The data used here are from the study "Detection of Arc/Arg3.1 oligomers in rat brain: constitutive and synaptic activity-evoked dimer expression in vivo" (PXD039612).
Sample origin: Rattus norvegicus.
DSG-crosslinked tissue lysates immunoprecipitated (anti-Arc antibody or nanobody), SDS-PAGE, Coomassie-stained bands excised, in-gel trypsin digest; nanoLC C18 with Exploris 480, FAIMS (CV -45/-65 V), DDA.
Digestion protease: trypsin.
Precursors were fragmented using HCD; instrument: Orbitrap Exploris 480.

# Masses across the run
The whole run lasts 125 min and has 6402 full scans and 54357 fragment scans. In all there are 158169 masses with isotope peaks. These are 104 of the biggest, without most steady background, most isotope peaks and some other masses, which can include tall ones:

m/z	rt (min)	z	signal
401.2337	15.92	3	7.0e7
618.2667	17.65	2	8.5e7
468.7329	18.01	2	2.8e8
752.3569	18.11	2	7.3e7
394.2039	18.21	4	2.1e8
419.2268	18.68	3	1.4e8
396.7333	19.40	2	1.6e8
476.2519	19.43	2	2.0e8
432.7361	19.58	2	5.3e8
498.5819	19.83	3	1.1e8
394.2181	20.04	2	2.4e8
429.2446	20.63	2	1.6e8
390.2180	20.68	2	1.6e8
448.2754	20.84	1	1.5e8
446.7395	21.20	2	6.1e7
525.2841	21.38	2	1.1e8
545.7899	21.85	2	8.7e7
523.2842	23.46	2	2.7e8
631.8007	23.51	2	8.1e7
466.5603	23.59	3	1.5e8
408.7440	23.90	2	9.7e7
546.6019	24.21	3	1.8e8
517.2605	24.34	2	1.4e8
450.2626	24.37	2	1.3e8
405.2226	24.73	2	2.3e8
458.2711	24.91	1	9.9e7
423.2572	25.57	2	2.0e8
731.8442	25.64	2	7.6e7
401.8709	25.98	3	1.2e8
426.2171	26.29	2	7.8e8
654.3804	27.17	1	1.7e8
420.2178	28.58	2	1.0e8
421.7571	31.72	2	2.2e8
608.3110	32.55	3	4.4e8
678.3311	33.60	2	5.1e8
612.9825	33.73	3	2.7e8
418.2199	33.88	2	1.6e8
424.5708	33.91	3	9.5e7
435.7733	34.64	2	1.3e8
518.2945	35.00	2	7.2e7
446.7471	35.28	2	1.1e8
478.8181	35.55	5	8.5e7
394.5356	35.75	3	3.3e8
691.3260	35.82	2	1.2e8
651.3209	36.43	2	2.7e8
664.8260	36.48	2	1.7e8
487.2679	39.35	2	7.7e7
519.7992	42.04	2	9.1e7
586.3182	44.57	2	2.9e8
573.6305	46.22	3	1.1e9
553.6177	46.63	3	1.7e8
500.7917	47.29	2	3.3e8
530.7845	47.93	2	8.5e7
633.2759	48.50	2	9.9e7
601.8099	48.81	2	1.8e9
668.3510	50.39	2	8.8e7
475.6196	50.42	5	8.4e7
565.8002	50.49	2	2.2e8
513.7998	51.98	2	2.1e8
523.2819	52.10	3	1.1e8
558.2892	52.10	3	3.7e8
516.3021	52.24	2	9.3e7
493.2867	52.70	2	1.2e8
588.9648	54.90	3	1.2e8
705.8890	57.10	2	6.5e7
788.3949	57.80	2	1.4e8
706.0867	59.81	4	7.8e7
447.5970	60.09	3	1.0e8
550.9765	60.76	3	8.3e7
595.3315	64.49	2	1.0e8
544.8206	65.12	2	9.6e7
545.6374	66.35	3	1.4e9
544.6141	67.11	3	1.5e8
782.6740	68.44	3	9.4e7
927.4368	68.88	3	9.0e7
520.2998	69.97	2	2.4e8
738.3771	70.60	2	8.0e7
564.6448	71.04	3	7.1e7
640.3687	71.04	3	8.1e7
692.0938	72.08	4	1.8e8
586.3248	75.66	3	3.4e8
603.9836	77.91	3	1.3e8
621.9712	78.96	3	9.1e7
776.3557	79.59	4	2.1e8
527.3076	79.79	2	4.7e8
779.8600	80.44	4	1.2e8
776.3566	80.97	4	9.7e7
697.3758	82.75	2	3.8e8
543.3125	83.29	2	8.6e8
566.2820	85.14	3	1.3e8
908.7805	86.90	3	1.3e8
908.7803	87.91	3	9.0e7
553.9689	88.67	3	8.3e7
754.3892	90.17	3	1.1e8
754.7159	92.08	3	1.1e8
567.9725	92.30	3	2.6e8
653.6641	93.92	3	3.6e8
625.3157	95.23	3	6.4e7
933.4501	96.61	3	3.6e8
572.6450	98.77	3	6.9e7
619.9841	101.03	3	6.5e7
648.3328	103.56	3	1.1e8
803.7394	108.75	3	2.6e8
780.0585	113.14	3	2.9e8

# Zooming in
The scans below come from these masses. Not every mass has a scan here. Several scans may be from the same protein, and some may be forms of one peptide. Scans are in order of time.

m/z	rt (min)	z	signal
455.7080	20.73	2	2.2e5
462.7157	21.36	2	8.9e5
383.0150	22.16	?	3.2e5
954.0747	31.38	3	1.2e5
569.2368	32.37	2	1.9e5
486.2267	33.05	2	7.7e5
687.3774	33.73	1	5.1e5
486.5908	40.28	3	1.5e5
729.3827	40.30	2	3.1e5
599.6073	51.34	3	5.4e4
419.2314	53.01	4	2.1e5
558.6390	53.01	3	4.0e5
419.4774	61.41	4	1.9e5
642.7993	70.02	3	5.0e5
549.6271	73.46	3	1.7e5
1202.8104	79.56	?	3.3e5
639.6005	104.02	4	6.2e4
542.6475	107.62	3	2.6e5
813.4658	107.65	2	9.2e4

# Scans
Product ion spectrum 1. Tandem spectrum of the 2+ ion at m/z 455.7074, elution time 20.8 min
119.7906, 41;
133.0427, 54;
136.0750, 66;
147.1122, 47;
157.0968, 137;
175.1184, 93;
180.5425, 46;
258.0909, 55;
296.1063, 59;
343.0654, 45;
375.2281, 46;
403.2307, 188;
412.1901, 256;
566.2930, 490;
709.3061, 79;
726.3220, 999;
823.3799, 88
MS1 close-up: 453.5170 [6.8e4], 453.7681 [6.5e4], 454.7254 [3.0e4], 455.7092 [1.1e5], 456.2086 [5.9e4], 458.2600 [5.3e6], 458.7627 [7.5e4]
What each peak is:
726.3220  y5+
566.2930  y4+
412.1901  y6++
403.2307  y3+
157.0968  a2+
175.1184  y1+
823.3799  y6+
709.3061  y5-NH3+
136.0750  imm. Y
258.0909  int. PC[Carbamidomethyl]
133.0427  imm. C(cam)
Leading candidate: SPC[Carbamidomethyl]YIDR
How sure: 99%
Protein: Aldehyde dehydrogenase family 3 member A2 (Aldh3a2, P30839)

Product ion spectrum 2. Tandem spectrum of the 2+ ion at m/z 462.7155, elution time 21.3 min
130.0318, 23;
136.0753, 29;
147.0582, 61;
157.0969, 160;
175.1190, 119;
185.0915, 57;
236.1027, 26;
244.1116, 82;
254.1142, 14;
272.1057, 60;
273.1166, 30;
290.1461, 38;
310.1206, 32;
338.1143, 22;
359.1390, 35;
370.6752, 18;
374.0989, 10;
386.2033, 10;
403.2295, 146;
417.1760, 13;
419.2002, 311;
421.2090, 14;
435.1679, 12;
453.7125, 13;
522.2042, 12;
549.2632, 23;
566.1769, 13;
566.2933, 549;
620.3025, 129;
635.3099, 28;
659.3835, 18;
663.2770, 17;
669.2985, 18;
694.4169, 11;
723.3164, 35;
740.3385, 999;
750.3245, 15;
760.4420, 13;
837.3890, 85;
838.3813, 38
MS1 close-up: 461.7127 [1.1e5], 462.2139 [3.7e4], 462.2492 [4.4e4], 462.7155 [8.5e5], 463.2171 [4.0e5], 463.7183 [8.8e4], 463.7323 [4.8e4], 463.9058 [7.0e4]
Compared with scan 1, the neutral mass is about 14.02 Da heavier. The peaks in common include scan 1's y1+, y3+ and y4+. Moved by the same mass, divided by the ion's charge: that scan's y5+ to 740.3385, y6+ to 837.3890, y6++ to 419.2002.
What each peak is:
740.3385  y5+
566.2933  y4+
419.2002  y6++
157.0969  a2+
403.2295  y3+
175.1190  y1+
837.3890  y6+
244.1116  int. PC[Propionamide]-CO
272.1057  int. PC[Propionamide]
185.0915  b2+
290.1461  y2+
723.3164  y5-NH3+
359.1390  b3+
310.1206  int. C[Propionamide]Y-CO
273.1166  y2-NH3+
136.0753  imm. Y
549.2632  y4-NH3+
338.1143  int. C[Propionamide]Y
370.6752  y5++
663.2770  int. PC[Propionamide]YID
453.7125  prec-H2O++
522.2042  b4+
435.1679  int. PC[Propionamide]Y
386.2033  y3-NH3+
Leading candidate: SPC[Propionamide]YIDR
How sure: 90%
Protein: Aldehyde dehydrogenase family 3 member A2 (Aldh3a2, P30839)

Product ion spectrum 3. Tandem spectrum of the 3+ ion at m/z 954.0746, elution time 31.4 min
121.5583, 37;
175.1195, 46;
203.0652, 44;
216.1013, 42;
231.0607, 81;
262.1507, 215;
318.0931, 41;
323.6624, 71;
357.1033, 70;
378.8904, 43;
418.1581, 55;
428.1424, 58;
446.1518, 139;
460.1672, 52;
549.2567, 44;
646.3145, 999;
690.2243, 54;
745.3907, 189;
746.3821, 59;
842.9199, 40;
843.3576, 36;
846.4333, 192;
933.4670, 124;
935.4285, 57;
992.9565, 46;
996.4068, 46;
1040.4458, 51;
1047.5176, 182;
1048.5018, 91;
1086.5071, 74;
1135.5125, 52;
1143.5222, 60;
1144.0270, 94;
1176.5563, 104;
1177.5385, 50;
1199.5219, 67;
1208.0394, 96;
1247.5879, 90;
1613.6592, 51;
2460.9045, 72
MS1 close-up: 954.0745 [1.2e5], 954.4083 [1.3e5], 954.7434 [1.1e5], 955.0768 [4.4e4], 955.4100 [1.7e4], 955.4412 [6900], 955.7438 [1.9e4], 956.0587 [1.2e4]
What each peak is:
646.3145  y6+
262.1507  y2+
846.4333  y8+
745.3907  y7+
1047.5176  y10+
446.1518  b5+
933.4670  y9+
1176.5563  y11+
1208.0394  y22++
1144.0270  y21++ 13C
1247.5879  y12+
231.0607  b2+
323.6624  y6++
357.1033  b4-H2O+
1199.5219  y22-NH3++
1143.5222  y21++
428.1424  b5-H2O+
935.4285  y17++
418.1581  a5+
690.2243  b7+
1613.6592  b15+
992.9565  y18++
175.1195  y1+
203.0652  a2+
549.2567  y5+
216.1013  y4-NH3++
318.0931  b3+
Leading candidate: DDSGAEDSVDTHQQQAENSTVPTADSR
How sure: 99%
Protein: Ring finger and SPRY domain containing 1 (Rspry1, A0A0G2K1G4)

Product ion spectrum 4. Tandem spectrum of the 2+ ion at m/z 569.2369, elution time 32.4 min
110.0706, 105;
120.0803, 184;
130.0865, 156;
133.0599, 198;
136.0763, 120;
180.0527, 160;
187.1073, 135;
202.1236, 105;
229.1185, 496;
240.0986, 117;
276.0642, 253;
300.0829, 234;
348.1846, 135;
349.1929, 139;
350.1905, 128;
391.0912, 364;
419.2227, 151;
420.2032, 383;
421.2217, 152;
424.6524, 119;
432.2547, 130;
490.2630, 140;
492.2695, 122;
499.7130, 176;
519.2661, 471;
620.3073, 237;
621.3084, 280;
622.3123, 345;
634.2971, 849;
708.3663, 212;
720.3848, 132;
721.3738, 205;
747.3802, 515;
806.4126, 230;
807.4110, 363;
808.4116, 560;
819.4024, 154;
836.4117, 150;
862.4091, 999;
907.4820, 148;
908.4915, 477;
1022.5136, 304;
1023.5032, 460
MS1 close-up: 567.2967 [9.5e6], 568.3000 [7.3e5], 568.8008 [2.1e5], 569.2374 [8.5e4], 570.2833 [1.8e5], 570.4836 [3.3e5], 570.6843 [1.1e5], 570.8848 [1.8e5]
What each peak is:
862.4091  y7+
634.2971  y5+
747.3802  y6+
519.2661  y4+
420.2032  y3+
391.0912  b3+
276.0642  b2+
Leading candidate: DC[Carbamidomethyl]DLDVAC[Carbamidomethyl]R[Methyl]
How sure: 90%
Protein: Aldehyde dehydrogenase family 3 member A2 (Aldh3a2, P30839) (or a close relative)

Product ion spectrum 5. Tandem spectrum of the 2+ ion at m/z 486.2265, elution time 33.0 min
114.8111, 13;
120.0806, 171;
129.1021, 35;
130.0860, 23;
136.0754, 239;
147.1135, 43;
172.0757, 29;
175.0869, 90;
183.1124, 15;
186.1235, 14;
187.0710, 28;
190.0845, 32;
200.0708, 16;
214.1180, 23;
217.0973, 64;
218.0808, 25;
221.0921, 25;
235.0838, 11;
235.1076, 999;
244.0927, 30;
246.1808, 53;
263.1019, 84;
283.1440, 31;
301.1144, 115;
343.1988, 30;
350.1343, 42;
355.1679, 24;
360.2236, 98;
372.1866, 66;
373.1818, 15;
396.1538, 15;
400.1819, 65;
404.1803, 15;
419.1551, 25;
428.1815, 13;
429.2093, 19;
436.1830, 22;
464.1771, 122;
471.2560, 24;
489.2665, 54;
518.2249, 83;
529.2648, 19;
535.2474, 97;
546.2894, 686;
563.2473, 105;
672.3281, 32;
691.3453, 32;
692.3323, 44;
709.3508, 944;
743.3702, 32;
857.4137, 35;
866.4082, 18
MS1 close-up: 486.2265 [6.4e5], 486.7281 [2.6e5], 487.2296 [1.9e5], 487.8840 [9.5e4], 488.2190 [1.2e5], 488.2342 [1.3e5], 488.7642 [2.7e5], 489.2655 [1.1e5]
What each peak is:
235.1076  a2+
709.3508  y6+
546.2894  y5+
136.0754  imm. Y
120.0806  imm. F
464.1771  int. YGEN
301.1144  int. GEN
360.2236  y3+
263.1019  b2+
400.1819  int. GENV
489.2665  y4+
246.1808  y2+
147.1135  y1+
350.1343  int. YGE
129.1021  y1-H2O+
691.3453  y6-H2O+
343.1988  y3-NH3+
244.0927  int. EN
187.0710  int. GE
221.0921  int. YG
471.2560  y4-H2O+
214.1180  int. NV
130.0860  y1-NH3+
529.2648  y5-NH3+
186.1235  int. NV-CO
Leading candidate: DFYGENVK
How sure: 99%
Protein: Aldehyde dehydrogenase family 3 member A2 (Aldh3a2, P30839)

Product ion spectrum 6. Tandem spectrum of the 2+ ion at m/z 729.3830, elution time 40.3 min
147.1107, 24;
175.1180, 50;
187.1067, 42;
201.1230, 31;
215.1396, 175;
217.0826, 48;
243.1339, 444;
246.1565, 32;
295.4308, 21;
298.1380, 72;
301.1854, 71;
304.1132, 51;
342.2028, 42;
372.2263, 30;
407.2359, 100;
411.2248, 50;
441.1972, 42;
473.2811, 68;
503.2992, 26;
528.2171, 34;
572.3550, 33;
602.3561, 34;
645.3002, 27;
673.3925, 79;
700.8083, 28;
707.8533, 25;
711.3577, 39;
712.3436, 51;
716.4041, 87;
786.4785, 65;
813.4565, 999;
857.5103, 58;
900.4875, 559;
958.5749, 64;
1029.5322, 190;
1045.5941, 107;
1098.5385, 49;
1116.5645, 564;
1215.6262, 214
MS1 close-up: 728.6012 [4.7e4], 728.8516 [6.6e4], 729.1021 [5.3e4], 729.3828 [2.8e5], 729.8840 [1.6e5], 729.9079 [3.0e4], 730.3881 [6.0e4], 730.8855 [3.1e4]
What each peak is:
813.4565  y8+
1116.5645  y11+
900.4875  y9+
243.1339  b2+
1215.6262  y12+
1029.5322  y10+
215.1396  a2+
407.2359  y8++
716.4041  y7+
473.2811  y4+
304.1132  int. SES
175.1180  y1+
411.2248  b4-H2O+
1098.5385  y11-H2O+
217.0826  int. SE
187.1067  int. VS
342.2028  b3+
572.3550  y5+
246.1565  y2+
645.3002  b6+
Leading candidate: LEVSESPGSVQVAR
How sure: 99%
Protein: Immunoglobulin superfamily member 11 (Igsf11, Q5U2P2)

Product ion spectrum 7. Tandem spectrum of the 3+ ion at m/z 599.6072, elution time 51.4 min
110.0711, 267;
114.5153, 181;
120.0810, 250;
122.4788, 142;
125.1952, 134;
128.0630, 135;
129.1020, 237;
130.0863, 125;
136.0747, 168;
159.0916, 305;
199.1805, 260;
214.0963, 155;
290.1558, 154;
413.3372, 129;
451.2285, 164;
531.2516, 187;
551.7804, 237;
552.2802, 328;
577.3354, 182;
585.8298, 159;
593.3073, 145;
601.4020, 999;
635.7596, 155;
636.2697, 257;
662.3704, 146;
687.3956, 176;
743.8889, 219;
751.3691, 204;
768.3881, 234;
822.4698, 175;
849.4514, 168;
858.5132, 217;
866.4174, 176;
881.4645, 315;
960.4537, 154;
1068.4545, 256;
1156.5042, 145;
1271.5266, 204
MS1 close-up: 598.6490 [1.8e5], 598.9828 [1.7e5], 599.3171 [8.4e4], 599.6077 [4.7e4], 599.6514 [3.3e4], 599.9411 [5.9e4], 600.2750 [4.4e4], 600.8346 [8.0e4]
What each peak is:
159.0916  imm. W
199.1805  a2+
1068.4545  y9+
120.0810  imm. F
751.3691  y6+
451.2285  y3+
635.7596  y11++
Leading candidate: LIWNSDSDDGKDFER
How sure: 90%
Protein: Ribosome-releasing factor 2, mitochondrial (Gfm2, Q5BJP6)

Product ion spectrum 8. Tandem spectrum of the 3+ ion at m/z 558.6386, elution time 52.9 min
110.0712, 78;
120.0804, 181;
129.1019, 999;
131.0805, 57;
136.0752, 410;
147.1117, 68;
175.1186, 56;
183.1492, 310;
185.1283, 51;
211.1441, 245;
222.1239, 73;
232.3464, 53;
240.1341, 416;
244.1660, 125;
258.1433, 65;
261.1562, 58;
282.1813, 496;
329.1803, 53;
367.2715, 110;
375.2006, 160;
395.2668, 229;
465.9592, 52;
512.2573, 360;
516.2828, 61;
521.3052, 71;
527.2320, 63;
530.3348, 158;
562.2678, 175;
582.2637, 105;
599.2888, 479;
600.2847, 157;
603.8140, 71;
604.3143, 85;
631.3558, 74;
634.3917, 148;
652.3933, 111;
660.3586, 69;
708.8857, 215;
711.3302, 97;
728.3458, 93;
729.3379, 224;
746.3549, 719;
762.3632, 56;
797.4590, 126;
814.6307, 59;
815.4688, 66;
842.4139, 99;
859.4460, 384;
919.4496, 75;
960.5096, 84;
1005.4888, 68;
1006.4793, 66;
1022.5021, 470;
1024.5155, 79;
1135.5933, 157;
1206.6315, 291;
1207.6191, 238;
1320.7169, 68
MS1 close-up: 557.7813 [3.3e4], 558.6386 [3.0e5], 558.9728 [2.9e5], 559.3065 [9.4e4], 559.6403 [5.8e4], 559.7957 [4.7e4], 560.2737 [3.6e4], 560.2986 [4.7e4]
What each peak is:
129.1019  y1-H2O+
746.3549  y6+
282.1813  int. PLA
599.2888  y5+
1022.5021  y8+
240.1341  b2-H2O+
136.0752  imm. Y
859.4460  y7+
512.2573  y4+
183.1492  int. PL-CO
1206.6315  y10+
211.1441  int. PL
395.2668  int. PLAL
729.3379  y6-NH3+
708.8857  y12++
120.0804  imm. F
375.2006  y3+
1135.5933  y9+
634.3917  b6-H2O+
797.4590  b7-H2O+
652.3933  b6+
582.2637  y5-NH3+
842.4139  y7-NH3+
728.3458  y6-H2O+
604.3143  y10++ 13C
110.0712  imm. H
521.3052  b5-H2O+
603.8140  y10++
660.3586  y11++
1005.4888  y8-NH3+
147.1117  y1+
815.4688  b7+
258.1433  b2+
261.1562  y2+
131.0805  y2++
185.1283  int. LA
Leading candidate: EKPLALYIFSHNNK
How sure: 99%
Protein: Aldehyde dehydrogenase family 3 member A2 (Aldh3a2, P30839)

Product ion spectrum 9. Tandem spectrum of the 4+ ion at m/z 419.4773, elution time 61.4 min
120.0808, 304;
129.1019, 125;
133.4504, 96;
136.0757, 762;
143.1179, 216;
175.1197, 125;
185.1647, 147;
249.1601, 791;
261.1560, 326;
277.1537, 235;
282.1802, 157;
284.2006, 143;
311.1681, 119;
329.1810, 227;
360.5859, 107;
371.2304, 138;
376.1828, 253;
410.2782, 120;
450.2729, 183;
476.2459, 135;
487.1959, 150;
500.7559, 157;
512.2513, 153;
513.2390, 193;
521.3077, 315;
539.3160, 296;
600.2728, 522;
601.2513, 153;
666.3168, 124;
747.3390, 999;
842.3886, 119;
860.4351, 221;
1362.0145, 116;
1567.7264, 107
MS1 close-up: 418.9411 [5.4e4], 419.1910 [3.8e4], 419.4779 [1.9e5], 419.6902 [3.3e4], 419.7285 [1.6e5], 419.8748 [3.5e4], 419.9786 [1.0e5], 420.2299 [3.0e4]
Relative to scan 8, this peptide measures about 0.99 Da heavier. Shared peaks include scan 8's y2+. Shifted by that mass: scan 8's y3+ to 376.1828, y4+ to 513.2390, y5+ to 600.2728, y6+ to 747.3390, y7+ to 860.4351.
What each peak is:
747.3390  y6+
249.1601  int. LY-CO
136.0757  imm. Y
600.2728  y5+
261.1560  y2+
521.3077  b5-H2O+
120.0808  imm. F
539.3160  b5+
376.1828  y3+
277.1537  int. LY
860.4351  y7+
513.2390  y4+
450.2729  b4-H2O+
282.1802  int. PLA
512.2513  y8++
487.1959  int. FSHN[Deamidated]
129.1019  y1-H2O+
410.2782  int. KPLA
Leading candidate: EKPLALYIFSHN[Deamidated]NK
How sure: 95%
Protein: Aldehyde dehydrogenase family 3 member A2 (Aldh3a2, P30839)

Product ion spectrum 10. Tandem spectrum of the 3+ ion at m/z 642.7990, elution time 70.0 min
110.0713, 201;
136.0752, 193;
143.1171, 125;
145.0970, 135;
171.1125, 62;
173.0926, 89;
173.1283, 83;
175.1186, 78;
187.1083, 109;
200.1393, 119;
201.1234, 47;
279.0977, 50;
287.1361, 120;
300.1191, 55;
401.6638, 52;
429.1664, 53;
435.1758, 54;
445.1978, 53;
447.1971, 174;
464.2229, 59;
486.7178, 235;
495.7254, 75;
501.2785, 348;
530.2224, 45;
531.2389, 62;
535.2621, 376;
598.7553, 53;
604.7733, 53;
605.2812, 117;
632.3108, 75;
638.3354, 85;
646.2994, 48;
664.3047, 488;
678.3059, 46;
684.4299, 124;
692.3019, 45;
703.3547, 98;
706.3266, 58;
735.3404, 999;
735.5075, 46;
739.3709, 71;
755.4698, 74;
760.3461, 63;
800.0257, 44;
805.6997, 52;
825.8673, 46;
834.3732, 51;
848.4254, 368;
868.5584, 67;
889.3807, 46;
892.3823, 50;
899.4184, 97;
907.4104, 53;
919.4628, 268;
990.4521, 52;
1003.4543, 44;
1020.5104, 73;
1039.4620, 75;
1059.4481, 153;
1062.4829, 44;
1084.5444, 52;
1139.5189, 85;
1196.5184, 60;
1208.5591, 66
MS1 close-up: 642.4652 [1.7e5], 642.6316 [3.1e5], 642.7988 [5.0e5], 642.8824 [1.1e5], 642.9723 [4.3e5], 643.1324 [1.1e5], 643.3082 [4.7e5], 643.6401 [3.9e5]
What each peak is: no ion series assigned
Leading candidate: unassigned

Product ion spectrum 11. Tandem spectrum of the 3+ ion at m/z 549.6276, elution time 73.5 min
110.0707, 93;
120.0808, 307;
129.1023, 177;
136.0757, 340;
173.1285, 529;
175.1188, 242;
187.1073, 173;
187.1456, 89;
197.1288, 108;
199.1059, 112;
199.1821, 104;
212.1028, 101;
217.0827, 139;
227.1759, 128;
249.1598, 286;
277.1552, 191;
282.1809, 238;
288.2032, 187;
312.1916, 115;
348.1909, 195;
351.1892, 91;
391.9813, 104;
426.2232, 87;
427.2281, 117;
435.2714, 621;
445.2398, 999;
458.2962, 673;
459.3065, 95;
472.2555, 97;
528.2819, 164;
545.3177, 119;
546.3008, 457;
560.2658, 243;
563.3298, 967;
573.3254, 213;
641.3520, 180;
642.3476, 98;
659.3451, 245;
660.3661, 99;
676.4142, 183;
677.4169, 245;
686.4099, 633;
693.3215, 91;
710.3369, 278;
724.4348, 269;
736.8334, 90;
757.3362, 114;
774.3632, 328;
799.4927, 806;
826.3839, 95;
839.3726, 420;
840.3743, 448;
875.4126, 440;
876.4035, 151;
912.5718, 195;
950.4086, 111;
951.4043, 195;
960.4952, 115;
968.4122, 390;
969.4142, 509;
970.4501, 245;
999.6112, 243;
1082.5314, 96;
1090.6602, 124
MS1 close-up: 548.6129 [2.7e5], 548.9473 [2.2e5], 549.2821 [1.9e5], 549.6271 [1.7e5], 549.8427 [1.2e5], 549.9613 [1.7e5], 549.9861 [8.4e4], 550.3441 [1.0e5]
What each peak is:
445.2398  b4+
546.3008  b5+
875.4126  y8+
136.0757  imm. Y
774.3632  y7+
249.1598  a2+
659.3451  y6+
560.2658  y5+
282.1809  int. IAP
348.1909  b3+
277.1552  b2+
641.3520  int. PTILTD
129.1023  y1-H2O+
528.2819  b5-H2O+
427.2281  b4-H2O+
312.1916  int. PTI
757.3362  y7-NH3+
Leading candidate: YIAPTILTDVDPNSK
How sure: 99%
Protein: Aldehyde dehydrogenase family 3 member A2 (Aldh3a2, P30839)
Another precursor seems to contribute: VSIILDPLTK [z=2] - b2+ 187.1073, y4+ 458.2962, y5+ 573.3254, y6+ 686.4099, y7+ 799.4927, y8+ 912.5718, y9+ 999.6112

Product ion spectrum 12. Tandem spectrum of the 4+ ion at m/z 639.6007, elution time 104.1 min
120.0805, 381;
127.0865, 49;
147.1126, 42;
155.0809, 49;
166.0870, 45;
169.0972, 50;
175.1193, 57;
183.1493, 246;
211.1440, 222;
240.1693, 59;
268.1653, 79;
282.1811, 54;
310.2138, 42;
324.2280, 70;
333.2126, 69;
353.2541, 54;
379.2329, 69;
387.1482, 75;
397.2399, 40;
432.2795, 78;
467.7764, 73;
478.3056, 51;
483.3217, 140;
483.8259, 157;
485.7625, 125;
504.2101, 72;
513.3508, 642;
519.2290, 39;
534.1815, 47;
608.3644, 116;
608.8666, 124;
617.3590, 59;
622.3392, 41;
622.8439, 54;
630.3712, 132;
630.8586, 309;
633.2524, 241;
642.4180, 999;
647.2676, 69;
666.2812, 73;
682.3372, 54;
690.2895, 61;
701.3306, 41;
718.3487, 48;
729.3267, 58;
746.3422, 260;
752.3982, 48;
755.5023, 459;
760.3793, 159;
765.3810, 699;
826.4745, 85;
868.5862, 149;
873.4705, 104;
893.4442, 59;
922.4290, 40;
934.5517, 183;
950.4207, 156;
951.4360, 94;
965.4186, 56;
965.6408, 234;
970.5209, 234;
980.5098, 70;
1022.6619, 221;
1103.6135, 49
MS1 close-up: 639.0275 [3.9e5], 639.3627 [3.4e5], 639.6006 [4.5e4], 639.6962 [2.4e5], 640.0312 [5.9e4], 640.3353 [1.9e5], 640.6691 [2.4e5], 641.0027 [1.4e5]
What each peak is:
642.4180  y6+
755.5023  y7+
120.0805  imm. F
965.6408  y9+
1022.6619  y10+
483.8259  y9++ 13C
868.5862  y8+
483.3217  y9++
826.4745  y15-NH3++
268.1653  int. GPI
432.2795  y4+
387.1482  int. QEE
504.2101  int. VM[Oxidation]QE
324.2280  int. PIL
333.2126  y3+
310.2138  int. PIV
147.1126  y1+
Leading candidate: VDPNSKVM[Oxidation]QEEIFGPILPIVSVK
How sure: 90%
Protein: Aldehyde dehydrogenase family 3 member A2 (Aldh3a2, P30839)

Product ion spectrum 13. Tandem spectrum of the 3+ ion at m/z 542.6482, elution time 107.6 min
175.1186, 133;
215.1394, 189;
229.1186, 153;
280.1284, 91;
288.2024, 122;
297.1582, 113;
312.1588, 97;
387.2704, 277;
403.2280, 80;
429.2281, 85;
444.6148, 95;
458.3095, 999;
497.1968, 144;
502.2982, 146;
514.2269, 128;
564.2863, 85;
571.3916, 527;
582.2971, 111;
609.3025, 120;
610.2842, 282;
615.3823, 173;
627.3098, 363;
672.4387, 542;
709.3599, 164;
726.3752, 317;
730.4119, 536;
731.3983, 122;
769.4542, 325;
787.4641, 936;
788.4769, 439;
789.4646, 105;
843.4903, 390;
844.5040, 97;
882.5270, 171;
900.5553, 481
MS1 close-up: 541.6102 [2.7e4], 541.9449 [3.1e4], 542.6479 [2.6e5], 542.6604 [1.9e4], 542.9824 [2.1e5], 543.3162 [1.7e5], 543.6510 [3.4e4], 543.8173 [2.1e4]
What each peak is:
458.3095  y4+
787.4641  y7+
672.4387  y6+
571.3916  y5+
900.5553  y8+
627.3098  b6+
769.4542  y7-H2O+
726.3752  b7+
610.2842  b6-NH3+
387.2704  y3+
215.1394  int. TL
882.5270  y8-H2O+
709.3599  b7-NH3+
229.1186  int. LD
497.1968  b5-NH3+
175.1186  y1+
514.2269  b5+
288.2024  y2+
609.3025  b6-H2O+
Leading candidate: QNVDGLVLDTLAVIR
How sure: 99%
Protein: Ring finger and SPRY domain containing 1 (Rspry1, A0A0G2K1G4)

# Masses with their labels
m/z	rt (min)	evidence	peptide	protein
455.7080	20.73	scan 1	SPC[Carbamidomethyl]YIDR	Aldh3a2
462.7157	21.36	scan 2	SPC[Propionamide]YIDR	Aldh3a2
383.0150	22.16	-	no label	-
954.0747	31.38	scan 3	DDSGAEDSVDTHQQQAENSTVPTADSR	Rspry1
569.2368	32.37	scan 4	DC[Carbamidomethyl]DLDVAC[Carbamidomethyl]R[Methyl]	Aldh3a2 (or a close relative)
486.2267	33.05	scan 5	DFYGENVK	Aldh3a2
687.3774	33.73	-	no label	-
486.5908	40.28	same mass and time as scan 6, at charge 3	LEVSESPGSVQVAR	Igsf11
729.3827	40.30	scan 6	LEVSESPGSVQVAR	Igsf11
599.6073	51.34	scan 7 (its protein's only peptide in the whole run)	LIWNSDSDDGKDFER	Gfm2 (rests on one peptide)
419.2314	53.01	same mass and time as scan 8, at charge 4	EKPLALYIFSHNNK	Aldh3a2
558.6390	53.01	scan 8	EKPLALYIFSHNNK	Aldh3a2
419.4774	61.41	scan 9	EKPLALYIFSHN[Deamidated]NK	Aldh3a2
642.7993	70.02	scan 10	no label	-
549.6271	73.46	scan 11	YIAPTILTDVDPNSK	Aldh3a2
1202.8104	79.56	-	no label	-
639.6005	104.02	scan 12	VDPNSKVM[Oxidation]QEEIFGPILPIVSVK	Aldh3a2
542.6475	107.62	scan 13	QNVDGLVLDTLAVIR	Rspry1
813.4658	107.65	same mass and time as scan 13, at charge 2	QNVDGLVLDTLAVIR	Rspry1

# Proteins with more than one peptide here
- Scans 1, 2, 4, 5, 8, 9, 11 and 12: 6 peptides of Aldehyde dehydrogenase family 3 member A2 (Aldh3a2, P30839). These scans cover residues 212-227, 267-274, 312-343 and 356-369 of its 484 residues. 1 of the peptides could also come from a close relative.
- Scans 3 and 13: 2 peptides of Ring finger and SPRY domain containing 1 (Rspry1, A0A0G2K1G4). These scans cover residues 48-74 and 98-112 of its 576 residues.